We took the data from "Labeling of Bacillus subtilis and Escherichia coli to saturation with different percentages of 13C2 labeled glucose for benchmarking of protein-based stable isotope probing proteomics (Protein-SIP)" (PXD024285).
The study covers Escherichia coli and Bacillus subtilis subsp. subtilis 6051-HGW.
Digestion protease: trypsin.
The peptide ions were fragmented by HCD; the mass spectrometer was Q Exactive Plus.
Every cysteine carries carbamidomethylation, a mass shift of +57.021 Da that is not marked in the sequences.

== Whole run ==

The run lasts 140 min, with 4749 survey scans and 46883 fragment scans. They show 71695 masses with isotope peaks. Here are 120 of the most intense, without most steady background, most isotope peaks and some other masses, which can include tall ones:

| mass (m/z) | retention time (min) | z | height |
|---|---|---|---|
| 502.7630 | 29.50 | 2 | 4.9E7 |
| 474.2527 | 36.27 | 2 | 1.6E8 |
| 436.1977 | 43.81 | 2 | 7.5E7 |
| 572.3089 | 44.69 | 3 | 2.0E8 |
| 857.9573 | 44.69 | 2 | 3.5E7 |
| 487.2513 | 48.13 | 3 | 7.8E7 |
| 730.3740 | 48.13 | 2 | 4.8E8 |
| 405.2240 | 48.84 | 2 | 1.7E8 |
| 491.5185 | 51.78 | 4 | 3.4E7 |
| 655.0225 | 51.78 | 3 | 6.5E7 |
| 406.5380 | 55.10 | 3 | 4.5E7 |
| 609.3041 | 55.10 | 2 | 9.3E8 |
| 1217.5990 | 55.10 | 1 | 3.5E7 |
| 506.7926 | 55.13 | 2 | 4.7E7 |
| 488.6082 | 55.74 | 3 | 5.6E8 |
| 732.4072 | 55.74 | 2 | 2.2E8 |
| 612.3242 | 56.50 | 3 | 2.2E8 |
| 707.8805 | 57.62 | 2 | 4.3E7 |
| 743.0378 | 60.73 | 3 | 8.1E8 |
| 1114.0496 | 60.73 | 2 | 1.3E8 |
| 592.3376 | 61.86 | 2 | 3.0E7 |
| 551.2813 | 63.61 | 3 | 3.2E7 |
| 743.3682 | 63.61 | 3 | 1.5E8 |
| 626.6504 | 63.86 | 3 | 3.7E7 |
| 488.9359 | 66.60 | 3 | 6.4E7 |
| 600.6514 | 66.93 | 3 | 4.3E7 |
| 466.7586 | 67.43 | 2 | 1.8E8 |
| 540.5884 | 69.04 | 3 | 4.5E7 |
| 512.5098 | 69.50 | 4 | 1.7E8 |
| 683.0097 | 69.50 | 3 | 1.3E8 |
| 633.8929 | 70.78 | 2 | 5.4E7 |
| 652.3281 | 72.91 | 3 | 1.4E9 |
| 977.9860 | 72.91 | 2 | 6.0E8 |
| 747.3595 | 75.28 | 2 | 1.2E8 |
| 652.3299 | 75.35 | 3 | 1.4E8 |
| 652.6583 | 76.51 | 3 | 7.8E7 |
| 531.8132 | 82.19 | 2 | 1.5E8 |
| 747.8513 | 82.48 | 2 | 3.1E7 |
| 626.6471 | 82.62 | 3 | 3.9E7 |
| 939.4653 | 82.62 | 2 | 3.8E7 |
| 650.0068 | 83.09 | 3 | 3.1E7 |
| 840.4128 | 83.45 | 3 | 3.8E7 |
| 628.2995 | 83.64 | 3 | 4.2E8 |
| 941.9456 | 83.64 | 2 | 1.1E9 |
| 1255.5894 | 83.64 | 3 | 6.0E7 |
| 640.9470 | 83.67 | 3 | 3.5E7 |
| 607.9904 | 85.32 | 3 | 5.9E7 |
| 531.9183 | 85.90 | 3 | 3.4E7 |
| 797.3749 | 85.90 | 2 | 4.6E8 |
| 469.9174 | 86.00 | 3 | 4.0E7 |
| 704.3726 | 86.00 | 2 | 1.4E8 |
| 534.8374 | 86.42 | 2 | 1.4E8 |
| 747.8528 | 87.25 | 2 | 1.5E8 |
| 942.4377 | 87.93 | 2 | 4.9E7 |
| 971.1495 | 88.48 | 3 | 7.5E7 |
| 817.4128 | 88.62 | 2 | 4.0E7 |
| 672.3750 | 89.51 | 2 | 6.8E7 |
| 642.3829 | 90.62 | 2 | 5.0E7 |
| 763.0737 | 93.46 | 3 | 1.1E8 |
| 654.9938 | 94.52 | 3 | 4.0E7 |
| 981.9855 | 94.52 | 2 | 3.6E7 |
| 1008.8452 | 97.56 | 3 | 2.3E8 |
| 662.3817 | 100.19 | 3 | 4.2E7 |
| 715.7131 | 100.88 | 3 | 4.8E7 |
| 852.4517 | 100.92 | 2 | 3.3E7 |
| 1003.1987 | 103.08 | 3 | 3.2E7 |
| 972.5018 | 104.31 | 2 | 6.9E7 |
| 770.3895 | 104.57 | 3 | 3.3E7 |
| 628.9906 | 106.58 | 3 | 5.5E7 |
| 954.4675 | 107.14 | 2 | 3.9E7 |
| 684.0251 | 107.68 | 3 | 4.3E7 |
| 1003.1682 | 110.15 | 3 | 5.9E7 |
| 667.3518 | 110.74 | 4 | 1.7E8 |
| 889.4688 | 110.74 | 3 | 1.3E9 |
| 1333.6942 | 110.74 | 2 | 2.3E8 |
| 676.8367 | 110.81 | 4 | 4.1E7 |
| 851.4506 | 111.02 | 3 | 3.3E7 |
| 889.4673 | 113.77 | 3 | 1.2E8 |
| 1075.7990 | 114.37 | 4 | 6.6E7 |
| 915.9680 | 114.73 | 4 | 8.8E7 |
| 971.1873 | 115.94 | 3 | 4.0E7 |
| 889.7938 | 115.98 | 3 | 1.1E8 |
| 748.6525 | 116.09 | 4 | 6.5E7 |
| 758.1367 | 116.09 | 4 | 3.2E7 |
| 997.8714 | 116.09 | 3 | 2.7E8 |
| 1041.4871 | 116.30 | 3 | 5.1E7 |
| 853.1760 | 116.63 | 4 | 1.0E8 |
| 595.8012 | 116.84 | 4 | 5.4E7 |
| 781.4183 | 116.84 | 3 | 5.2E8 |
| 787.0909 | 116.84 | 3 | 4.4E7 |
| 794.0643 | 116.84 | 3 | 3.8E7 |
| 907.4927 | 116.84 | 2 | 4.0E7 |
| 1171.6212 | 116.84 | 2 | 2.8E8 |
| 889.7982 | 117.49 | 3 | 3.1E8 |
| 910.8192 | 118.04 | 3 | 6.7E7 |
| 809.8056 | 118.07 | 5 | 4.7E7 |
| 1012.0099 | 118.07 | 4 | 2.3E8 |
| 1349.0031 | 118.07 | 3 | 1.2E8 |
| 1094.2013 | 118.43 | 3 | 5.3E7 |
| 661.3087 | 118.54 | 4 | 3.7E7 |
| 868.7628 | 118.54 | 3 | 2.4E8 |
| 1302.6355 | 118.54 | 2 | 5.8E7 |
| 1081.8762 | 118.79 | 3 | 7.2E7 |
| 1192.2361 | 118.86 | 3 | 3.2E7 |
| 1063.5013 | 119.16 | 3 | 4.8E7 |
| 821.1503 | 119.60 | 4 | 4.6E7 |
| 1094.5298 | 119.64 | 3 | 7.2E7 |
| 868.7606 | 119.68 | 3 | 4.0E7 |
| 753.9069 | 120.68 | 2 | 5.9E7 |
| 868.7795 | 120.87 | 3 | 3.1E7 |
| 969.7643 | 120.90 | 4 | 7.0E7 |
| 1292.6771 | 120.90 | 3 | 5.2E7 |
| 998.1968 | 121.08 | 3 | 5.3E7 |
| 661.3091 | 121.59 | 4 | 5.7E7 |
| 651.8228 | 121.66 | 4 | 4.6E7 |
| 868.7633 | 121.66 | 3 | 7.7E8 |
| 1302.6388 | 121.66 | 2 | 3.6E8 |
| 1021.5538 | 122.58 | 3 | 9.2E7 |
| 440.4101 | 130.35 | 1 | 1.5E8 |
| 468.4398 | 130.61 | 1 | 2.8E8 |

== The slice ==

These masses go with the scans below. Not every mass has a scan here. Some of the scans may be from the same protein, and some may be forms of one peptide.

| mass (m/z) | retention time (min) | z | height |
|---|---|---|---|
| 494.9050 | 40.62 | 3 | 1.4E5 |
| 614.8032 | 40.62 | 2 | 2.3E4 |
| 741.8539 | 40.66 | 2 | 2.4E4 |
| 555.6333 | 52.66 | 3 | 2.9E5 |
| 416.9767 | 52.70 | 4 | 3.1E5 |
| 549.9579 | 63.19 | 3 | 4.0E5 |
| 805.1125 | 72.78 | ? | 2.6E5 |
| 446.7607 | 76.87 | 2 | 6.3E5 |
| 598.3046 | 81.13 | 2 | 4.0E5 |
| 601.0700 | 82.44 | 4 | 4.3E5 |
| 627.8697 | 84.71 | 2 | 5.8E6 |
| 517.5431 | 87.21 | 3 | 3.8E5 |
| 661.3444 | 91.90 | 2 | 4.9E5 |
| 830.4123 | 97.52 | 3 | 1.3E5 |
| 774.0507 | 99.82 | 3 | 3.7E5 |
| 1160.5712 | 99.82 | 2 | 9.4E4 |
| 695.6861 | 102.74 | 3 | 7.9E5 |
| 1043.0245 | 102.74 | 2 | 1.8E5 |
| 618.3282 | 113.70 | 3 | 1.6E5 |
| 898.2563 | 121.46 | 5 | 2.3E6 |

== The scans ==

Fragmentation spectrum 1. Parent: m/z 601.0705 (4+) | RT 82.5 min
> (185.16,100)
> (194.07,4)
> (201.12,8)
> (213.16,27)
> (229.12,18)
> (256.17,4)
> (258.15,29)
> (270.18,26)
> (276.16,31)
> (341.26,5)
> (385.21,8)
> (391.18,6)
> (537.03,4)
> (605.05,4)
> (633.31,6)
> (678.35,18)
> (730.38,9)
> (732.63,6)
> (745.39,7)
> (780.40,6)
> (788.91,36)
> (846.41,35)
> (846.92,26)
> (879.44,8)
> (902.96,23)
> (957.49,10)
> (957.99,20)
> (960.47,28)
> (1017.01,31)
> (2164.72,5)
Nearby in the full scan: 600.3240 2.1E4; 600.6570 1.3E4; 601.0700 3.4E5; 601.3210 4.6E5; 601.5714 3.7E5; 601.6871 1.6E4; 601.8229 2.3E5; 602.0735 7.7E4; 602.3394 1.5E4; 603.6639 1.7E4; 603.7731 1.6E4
Top hit: IVGVLDIDSPVKNRFDEIDEK - 99%
From: Protein YtsP (ytsP, O34553)
Interpreted peaks: a2 at 185.16 | LD-CO internal at 201.12 | b2 at 213.16 | LD internal at 229.12 | VGV internal at 256.17 | y2-H2O at 258.15 | b3 at 270.18 | y2 at 276.16 | GVLD internal at 385.21 | y3 at 391.18 | y5 at 633.31 | y17+++ at 678.35 | y19+++ at 730.38 | y12++ at 745.39 | y13-NH3++ at 780.40 | y13++ at 788.91 | y14++ at 846.41 | y15++ at 902.96 | y16++ at 960.47 | y17++ at 1017.01

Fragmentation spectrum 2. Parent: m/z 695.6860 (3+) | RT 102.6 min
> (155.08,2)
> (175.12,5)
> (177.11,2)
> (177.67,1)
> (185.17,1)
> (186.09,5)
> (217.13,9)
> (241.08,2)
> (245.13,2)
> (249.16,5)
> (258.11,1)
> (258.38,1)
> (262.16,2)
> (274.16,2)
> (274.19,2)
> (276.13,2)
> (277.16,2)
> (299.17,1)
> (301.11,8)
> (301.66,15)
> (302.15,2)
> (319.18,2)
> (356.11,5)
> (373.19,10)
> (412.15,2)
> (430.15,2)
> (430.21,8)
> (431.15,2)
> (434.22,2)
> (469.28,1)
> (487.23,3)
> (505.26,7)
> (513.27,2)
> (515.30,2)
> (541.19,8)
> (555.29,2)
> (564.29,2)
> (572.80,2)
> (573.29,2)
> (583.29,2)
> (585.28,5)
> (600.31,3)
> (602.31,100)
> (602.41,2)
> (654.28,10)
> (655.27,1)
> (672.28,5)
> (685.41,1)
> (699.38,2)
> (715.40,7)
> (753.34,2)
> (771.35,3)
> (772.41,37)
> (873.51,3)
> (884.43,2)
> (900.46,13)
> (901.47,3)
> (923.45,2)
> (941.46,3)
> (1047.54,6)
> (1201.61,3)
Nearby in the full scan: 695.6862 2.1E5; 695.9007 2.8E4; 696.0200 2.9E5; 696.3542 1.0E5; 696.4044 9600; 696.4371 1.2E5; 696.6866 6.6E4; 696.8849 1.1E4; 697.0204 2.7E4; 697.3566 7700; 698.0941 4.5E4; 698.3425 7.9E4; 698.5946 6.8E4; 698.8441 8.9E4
Top hit: EEDGQLVLGPFQGLPACVR - 99%
From: Protein YtsP (ytsP, O34553)
Interpreted peaks: GP internal at 155.08 | y1 at 175.12 | GQ internal at 186.09 | PF-CO internal at 217.13 | b2-H2O at 241.08 | PF internal at 245.13 | y2 at 274.19 | FQ internal at 276.13 | GQL internal at 299.17 | DGQ internal at 301.11 | y5++ at 301.66 | b3-H2O at 356.11 | PFQ internal at 373.19 | EDGQ internal at 430.15 | GPFQ internal at 430.21 | b4 at 431.15 | y3 at 434.22 | y4 at 505.26 | b5-H2O at 541.19 | y10-NH3++ at 564.29 | y10++ at 572.80 | y5-NH3 at 585.28 | y5 at 602.31 | b6-H2O at 654.28 | b6 at 672.28 | y6 at 715.40 | b7-H2O at 753.34 | b7 at 771.35 | y7 at 772.41 | b8 at 884.43 | b9-H2O at 923.45 | b9 at 941.46 | y9 at 1047.54 | y11 at 1201.61

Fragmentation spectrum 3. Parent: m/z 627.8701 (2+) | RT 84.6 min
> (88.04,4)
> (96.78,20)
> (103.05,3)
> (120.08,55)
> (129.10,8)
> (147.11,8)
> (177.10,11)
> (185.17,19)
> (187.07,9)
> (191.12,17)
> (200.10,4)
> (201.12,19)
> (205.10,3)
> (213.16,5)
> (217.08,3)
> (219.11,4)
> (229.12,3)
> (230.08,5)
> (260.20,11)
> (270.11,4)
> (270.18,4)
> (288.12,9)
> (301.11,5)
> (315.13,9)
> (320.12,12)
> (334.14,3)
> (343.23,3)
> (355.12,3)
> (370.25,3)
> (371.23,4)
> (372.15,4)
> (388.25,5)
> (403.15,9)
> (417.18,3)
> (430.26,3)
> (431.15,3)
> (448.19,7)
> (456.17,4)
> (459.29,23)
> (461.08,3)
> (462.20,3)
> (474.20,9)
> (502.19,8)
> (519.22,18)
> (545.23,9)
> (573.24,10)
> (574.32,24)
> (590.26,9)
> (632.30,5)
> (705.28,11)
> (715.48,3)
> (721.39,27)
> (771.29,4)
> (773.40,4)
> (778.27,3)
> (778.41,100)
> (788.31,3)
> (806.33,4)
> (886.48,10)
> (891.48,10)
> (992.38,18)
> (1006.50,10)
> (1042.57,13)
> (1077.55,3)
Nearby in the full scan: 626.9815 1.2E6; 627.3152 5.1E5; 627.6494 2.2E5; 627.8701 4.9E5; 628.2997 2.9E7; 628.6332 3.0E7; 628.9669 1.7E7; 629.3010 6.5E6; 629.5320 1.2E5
Top hit: IVGVLDIDSPVK - 90%
From: Protein YtsP (ytsP, O34553)
Interpreted peaks: imm. D at 88.04 | y1-H2O at 129.10 | y1 at 147.11 | a2 at 185.17 | b2 at 213.16 | b3 at 270.18 | y3 at 343.23 | y4 at 430.26 | y7 at 773.40 | y8 at 886.48 | y10 at 1042.57
Looks chimeric with: FADNAADTADIGFDAQLK (3+, m/z 628.30): b2 at 219.11 | y2 at 260.20 | b3 at 334.14 | y3 at 388.25 | y4 at 459.29 | b5 at 519.22 | b6 at 590.26 | b7 at 705.28 | y6 at 721.39 | y7 at 778.41 | b8 at 806.33

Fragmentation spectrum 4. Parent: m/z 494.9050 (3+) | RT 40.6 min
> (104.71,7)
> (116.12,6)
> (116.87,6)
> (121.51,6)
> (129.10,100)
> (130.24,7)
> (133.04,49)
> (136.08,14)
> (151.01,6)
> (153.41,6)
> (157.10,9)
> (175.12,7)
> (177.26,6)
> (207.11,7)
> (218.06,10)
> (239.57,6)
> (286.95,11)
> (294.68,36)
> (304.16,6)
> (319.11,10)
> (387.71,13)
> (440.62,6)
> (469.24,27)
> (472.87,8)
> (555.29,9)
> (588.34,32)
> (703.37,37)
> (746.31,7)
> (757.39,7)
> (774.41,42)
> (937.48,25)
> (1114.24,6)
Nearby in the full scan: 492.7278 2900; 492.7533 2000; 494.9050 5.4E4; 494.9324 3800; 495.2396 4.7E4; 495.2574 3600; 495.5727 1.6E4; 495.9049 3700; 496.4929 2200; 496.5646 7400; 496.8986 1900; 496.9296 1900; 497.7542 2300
Top hit: GVCGTAYAN[Deamidated]GKVER - 99%
From: Protein YtsP (ytsP, O34553)
Interpreted peaks: a2 at 129.10 | imm. C(cam) at 133.04 | imm. Y at 136.08 | b2 at 157.10 | y1 at 175.12 | CG internal at 218.06 | y5++ at 294.68 | CGT internal at 319.11 | y7++ at 387.71 | y8++ at 469.24 | y10++ at 555.29 | y5 at 588.34 | y6 at 703.37 | y7 at 774.41 | y8 at 937.48

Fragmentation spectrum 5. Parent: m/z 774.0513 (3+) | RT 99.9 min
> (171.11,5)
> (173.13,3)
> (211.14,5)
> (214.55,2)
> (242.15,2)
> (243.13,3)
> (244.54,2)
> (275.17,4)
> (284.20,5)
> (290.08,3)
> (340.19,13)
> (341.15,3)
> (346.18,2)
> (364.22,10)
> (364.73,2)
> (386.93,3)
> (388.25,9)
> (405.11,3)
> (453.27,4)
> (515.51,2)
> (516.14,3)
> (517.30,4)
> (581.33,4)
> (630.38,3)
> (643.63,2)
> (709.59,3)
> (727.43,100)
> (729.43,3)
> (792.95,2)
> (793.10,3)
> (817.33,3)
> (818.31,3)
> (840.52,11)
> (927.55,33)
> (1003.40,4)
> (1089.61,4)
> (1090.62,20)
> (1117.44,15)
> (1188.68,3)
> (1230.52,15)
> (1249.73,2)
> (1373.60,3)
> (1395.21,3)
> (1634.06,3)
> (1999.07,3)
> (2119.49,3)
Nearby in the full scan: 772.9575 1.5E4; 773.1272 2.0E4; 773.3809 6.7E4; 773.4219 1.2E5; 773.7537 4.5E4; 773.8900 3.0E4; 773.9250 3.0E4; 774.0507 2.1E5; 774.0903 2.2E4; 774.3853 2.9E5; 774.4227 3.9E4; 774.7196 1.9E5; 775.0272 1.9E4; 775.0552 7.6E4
Top hit: AVIECEDADNLYSIPLELQK - 99%
From: CTP synthase (pyrG, P13242)
Interpreted peaks: b2 at 171.11 | IP internal at 211.14 | LQ internal at 242.15 | IE internal at 243.13 | y2 at 275.17 | b3 at 284.20 | EC internal at 290.08 | PLE internal at 340.19 | y6++ at 364.22 | y3 at 388.25 | CED internal at 405.11 | IPLE internal at 453.27 | y4 at 517.30 | PLELQ internal at 581.33 | y5 at 630.38 | y6 at 727.43 | b7 at 817.33 | y7 at 840.52 | y8 at 927.55 | b9 at 1003.40 | y9 at 1090.62 | b10 at 1117.44 | b11 at 1230.52

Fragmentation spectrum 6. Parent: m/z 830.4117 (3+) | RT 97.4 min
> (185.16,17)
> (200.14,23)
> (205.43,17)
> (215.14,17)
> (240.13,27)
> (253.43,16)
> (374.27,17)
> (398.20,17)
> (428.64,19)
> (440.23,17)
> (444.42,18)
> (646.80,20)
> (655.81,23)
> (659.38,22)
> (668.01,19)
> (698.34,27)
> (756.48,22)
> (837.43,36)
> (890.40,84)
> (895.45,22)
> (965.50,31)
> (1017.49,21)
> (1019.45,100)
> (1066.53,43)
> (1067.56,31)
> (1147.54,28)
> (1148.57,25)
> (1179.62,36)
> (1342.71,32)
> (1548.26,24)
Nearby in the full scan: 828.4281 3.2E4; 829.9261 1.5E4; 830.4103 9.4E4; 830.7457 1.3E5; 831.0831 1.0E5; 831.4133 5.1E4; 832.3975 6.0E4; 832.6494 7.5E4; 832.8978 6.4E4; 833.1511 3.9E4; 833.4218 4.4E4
Top hit: NRFDEIDEKYLTQFAETLEK - 90%
From: Protein YtsP (ytsP, O34553)
Interpreted peaks: LT internal at 215.14 | b10-H2O++ at 646.80 | b10++ at 655.81 | y7 at 837.43 | b7 at 890.40 | y8 at 965.50 | b8 at 1019.45 | y9 at 1066.53 | b9 at 1147.54 | y10 at 1179.62 | y11 at 1342.71

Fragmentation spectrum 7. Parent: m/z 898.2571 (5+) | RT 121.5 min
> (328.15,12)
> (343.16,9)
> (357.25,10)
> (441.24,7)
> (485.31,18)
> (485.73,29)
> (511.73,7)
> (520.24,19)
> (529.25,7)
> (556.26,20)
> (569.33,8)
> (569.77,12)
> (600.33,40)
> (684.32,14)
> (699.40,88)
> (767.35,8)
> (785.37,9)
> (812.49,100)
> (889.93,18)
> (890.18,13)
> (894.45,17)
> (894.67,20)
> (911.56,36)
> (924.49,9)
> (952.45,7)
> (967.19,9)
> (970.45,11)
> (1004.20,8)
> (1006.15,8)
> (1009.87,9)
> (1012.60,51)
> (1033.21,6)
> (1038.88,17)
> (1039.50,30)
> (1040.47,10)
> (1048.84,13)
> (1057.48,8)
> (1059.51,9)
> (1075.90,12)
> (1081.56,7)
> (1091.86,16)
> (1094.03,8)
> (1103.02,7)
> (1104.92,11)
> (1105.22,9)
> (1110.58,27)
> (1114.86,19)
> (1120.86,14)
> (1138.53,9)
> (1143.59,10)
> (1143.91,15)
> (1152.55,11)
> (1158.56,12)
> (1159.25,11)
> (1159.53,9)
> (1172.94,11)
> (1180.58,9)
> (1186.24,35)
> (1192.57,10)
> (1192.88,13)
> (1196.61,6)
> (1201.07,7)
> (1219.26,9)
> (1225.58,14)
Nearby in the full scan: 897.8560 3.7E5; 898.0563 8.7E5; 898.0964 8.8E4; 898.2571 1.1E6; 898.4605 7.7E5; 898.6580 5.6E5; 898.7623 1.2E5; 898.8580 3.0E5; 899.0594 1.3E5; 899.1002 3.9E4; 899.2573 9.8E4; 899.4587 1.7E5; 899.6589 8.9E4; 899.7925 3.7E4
Top hit: no peptide assigned

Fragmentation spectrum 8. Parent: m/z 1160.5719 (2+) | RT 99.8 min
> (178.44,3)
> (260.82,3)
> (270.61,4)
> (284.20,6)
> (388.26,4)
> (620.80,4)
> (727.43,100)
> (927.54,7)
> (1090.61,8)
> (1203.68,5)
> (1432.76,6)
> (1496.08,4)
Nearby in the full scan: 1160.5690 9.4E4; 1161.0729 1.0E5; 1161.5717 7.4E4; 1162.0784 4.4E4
The same neutral mass as scan 5, in a different charge state and at about the same time. The peaks in common include that scan's b3, y3, y6, y8 and y9.
Top hit: AVIECEDADNLYSIPLELQK - 90%
From: CTP synthase (pyrG, P13242)
Interpreted peaks: b3 at 284.20 | y3 at 388.26 | y6 at 727.43 | y8 at 927.54 | y9 at 1090.61 | y10 at 1203.68 | y12 at 1432.76

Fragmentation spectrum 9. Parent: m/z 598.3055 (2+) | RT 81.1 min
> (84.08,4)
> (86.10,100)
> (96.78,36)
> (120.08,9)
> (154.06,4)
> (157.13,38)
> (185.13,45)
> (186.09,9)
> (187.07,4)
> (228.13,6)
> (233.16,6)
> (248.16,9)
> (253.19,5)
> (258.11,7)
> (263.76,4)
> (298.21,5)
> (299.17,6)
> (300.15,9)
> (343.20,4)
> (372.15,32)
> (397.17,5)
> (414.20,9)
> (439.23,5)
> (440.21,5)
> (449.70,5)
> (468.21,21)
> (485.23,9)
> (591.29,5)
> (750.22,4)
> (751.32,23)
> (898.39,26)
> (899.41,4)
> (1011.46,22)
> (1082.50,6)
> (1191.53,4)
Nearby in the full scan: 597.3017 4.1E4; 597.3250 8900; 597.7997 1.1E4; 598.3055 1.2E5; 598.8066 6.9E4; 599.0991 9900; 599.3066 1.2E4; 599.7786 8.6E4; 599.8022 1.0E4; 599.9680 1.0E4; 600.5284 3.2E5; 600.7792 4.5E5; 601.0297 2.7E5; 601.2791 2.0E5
Top hit: IALFCDIDTK - 99%
From: CTP synthase (pyrG, P13242)
Interpreted peaks: imm. K-NH3 at 84.08 | imm. L/I at 86.10 | imm. F at 120.08 | a2 at 157.13 | b2 at 185.13 | y2 at 248.16 | b3 at 298.21 | y7++ at 449.70 | y5 at 591.29 | y6 at 751.32 | y7 at 898.39 | y8 at 1011.46 | y9 at 1082.50

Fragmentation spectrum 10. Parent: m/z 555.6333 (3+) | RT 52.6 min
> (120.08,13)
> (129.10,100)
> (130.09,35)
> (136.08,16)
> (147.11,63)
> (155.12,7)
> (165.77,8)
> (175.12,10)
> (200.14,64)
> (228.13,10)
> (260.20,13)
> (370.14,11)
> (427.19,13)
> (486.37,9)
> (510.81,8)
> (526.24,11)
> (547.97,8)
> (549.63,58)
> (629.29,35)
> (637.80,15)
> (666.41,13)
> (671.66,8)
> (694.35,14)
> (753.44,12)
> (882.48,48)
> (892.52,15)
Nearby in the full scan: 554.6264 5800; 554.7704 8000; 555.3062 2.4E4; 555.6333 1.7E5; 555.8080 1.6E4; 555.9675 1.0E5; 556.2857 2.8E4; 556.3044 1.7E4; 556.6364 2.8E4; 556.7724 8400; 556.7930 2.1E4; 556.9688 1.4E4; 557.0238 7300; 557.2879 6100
Top hit: QSGDKEKDYQLLLK - 90%
From: Protein YtsP (ytsP, O34553)
Interpreted peaks: y1-H2O at 129.10 | y1-NH3 at 130.09 | imm. Y at 136.08 | y1 at 147.11 | y2 at 260.20 | b4-H2O at 370.14 | y4 at 486.37 | y8++ at 510.81 | b9++ at 526.24 | p-H2O+++ at 549.63 | b11-H2O++ at 637.80

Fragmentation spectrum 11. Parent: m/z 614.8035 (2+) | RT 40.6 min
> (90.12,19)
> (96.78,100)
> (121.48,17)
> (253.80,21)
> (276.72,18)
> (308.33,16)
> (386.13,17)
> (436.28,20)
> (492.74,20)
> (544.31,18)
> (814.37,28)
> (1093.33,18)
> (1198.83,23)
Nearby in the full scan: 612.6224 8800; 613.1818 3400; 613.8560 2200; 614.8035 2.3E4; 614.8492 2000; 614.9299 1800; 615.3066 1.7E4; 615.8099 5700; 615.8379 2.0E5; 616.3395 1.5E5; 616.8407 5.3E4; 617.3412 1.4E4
Top hit: MIAVHAEDASGK - 60%
From: Peptide deformylase 2 (defB, Q45495), if the peptide is right
Interpreted peaks: y10++ at 492.74 | y8 at 814.37

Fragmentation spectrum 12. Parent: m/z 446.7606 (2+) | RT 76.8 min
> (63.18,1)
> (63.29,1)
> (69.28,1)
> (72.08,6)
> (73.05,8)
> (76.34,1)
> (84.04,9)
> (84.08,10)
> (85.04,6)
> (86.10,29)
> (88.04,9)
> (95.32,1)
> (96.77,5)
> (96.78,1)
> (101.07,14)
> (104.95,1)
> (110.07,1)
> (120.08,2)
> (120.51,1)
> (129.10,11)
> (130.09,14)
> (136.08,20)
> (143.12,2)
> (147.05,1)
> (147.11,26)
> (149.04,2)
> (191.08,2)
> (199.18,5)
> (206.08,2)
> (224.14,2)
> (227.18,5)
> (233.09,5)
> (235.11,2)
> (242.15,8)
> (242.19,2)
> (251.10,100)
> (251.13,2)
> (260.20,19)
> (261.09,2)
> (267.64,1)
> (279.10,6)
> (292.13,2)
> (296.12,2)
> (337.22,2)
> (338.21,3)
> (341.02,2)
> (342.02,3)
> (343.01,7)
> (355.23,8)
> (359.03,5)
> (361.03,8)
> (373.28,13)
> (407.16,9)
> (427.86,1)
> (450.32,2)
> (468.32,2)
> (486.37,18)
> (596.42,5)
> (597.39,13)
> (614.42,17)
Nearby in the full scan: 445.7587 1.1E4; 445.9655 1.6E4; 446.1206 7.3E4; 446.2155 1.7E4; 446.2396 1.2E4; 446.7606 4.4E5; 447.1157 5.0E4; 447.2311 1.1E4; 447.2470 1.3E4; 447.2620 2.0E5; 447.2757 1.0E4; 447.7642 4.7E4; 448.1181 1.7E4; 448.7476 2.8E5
Against scan 10, this peptide measures about 772.37 Da lighter. Recurring here: that scan's y1, y2 and y4.
Top hit: DYQLLLK - 98%
From: Protein YtsP (ytsP, O34553)
Interpreted peaks: imm. Q-NH3 at 84.04 | imm. K-NH3 at 84.08 | imm. L/I at 86.10 | a1 at 88.04 | imm. Q at 101.07 | y1-H2O at 129.10 | y1-NH3 at 130.09 | imm. Y at 136.08 | y1 at 147.11 | LL-CO internal at 199.18 | LL internal at 227.18 | QL internal at 242.15 | y2-H2O at 242.19 | a2 at 251.10 | y2 at 260.20 | b2-H2O at 261.09 | b2 at 279.10 | YQ internal at 292.13 | QLL internal at 355.23 | y3 at 373.28 | b3 at 407.16 | QLLL internal at 468.32 | y4 at 486.37 | y5-NH3 at 597.39 | y5 at 614.42

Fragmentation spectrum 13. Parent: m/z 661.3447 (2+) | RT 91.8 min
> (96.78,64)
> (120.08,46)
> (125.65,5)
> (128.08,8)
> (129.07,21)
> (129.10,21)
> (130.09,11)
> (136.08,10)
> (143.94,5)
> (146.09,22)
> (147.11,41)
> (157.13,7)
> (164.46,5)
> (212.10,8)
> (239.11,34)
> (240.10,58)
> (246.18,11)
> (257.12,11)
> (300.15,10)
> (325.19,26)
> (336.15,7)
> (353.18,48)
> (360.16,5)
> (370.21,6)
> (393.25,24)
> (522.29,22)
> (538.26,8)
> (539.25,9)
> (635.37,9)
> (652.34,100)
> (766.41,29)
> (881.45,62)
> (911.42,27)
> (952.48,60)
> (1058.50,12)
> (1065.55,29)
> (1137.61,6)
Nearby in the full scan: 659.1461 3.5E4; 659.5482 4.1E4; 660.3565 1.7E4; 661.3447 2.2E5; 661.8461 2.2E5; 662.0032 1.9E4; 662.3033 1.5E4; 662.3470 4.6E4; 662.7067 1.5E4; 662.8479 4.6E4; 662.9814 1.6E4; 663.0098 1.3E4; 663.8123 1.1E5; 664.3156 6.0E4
Top hit: QQLADMIEFVK - 99%
From: Peptide deformylase 2 (defB, Q45495)
Interpreted peaks: imm. F at 120.08 | y1-H2O at 129.10 | y1-NH3 at 130.09 | y1 at 147.11 | b2-H2O at 239.11 | b2-NH3 at 240.10 | y2 at 246.18 | b2 at 257.12 | LAD internal at 300.15 | b3-NH3 at 353.18 | b3 at 370.21 | y3 at 393.25 | y4 at 522.29 | b5-H2O at 538.26 | b5-NH3 at 539.25 | y5 at 635.37 | p-H2O++ at 652.34 | y6 at 766.41 | y7 at 881.45 | b8-H2O at 911.42 | y8 at 952.48 | b9-H2O at 1058.50 | y9 at 1065.55

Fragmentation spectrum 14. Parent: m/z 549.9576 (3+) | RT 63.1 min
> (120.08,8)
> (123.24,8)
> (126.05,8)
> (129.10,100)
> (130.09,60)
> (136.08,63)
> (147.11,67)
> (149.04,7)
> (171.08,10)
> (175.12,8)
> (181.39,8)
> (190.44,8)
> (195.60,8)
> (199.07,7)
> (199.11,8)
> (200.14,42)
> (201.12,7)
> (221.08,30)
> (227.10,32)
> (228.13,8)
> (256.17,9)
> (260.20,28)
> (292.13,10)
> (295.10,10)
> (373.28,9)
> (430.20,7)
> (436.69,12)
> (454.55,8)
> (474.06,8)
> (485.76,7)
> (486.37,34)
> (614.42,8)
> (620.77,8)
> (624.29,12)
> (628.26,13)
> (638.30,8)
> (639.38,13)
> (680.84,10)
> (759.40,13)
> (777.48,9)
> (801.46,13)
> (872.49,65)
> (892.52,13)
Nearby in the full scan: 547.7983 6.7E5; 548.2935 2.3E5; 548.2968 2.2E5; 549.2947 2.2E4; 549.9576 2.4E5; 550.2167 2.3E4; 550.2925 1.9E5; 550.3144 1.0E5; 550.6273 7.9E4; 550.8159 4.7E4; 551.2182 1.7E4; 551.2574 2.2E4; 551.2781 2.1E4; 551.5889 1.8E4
Against scan 10, the neutral mass is about 17.03 Da lighter. The peaks in common include scan 10's y1, y2 and y4.
Top hit: [Gln->pyro-Glu]-QSGDKEKDYQLLLK - 99%
From: Protein YtsP (ytsP, O34553)
Interpreted peaks: y1-H2O at 129.10 | y1-NH3 at 130.09 | imm. Y at 136.08 | y1 at 147.11 | a2 at 171.08 | b2 at 199.07 | y2 at 260.20 | YQ internal at 292.13 | y3 at 373.28 | y4 at 486.37 | y5 at 614.42 | b6 at 628.26 | b11++ at 638.30 | y10++ at 639.38 | y6 at 777.48 | y7 at 892.52

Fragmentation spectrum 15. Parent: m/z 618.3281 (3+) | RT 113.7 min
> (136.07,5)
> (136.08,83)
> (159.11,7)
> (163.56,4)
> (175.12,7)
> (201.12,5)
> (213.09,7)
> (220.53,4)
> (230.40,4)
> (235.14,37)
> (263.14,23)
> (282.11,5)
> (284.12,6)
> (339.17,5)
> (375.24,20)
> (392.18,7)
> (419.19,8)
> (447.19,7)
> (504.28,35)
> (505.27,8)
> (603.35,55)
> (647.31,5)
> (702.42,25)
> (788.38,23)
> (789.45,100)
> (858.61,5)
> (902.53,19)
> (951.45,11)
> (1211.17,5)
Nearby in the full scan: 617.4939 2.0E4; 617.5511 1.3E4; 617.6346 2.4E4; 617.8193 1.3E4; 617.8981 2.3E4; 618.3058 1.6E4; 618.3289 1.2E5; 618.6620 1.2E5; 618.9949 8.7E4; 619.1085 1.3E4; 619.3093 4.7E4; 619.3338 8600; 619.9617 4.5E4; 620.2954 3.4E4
Top hit: YVELPDAYISVVESLR - 99%
From: CTP synthase (pyrG, P13242)
Interpreted peaks: imm. Y at 136.08 | y1 at 175.12 | IS internal at 201.12 | PD internal at 213.09 | a2 at 235.14 | b2 at 263.14 | PDA internal at 284.12 | y3 at 375.24 | b3 at 392.18 | PDAY internal at 447.19 | y4 at 504.28 | b4 at 505.27 | y5 at 603.35 | PDAYIS internal at 647.31 | y6 at 702.42 | b7 at 788.38 | y7 at 789.45 | y8 at 902.53 | b8 at 951.45

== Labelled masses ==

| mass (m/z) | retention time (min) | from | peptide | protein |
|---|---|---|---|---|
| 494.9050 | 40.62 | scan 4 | GVCGTAYAN[Deamidated]GKVER | ytsP |
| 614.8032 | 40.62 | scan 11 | MIAVHAEDASGK (uncertain) | defB, if the peptide is right |
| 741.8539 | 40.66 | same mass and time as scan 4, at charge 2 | GVCGTAYAN[Deamidated]GKVER | ytsP |
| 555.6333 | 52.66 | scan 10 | QSGDKEKDYQLLLK | ytsP |
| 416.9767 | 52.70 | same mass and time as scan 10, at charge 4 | QSGDKEKDYQLLLK | ytsP |
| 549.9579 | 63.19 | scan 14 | [Gln->pyro-Glu]-QSGDKEKDYQLLLK | ytsP |
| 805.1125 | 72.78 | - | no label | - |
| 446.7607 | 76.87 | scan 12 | DYQLLLK | ytsP |
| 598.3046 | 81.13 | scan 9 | IALFCDIDTK | pyrG |
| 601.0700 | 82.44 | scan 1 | IVGVLDIDSPVKNRFDEIDEK | ytsP |
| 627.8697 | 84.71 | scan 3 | IVGVLDIDSPVK | ytsP |
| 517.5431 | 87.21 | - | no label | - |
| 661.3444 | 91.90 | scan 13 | QQLADMIEFVK | defB |
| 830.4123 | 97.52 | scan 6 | NRFDEIDEKYLTQFAETLEK | ytsP |
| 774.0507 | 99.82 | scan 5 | AVIECEDADNLYSIPLELQK | pyrG |
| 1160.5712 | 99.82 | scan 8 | AVIECEDADNLYSIPLELQK | pyrG |
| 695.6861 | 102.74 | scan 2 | EEDGQLVLGPFQGLPACVR | ytsP |
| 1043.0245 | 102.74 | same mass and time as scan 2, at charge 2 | EEDGQLVLGPFQGLPACVR | ytsP |
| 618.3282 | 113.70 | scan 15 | YVELPDAYISVVESLR | pyrG |
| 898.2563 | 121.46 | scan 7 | no label | - |

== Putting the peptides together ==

- Scans 1, 2, 3, 4, 6, 10, 12 and 14: 7 peptides of Protein YtsP (ytsP, O34553). These scans cover residues 7-20, 60-78, 84-97 and 128-159 of its 163 residues.
- Scans 5, 8, 9 and 15: 3 peptides of CTP synthase (pyrG, P13242). These scans cover residues 225-254 and 299-314 of its 535 residues.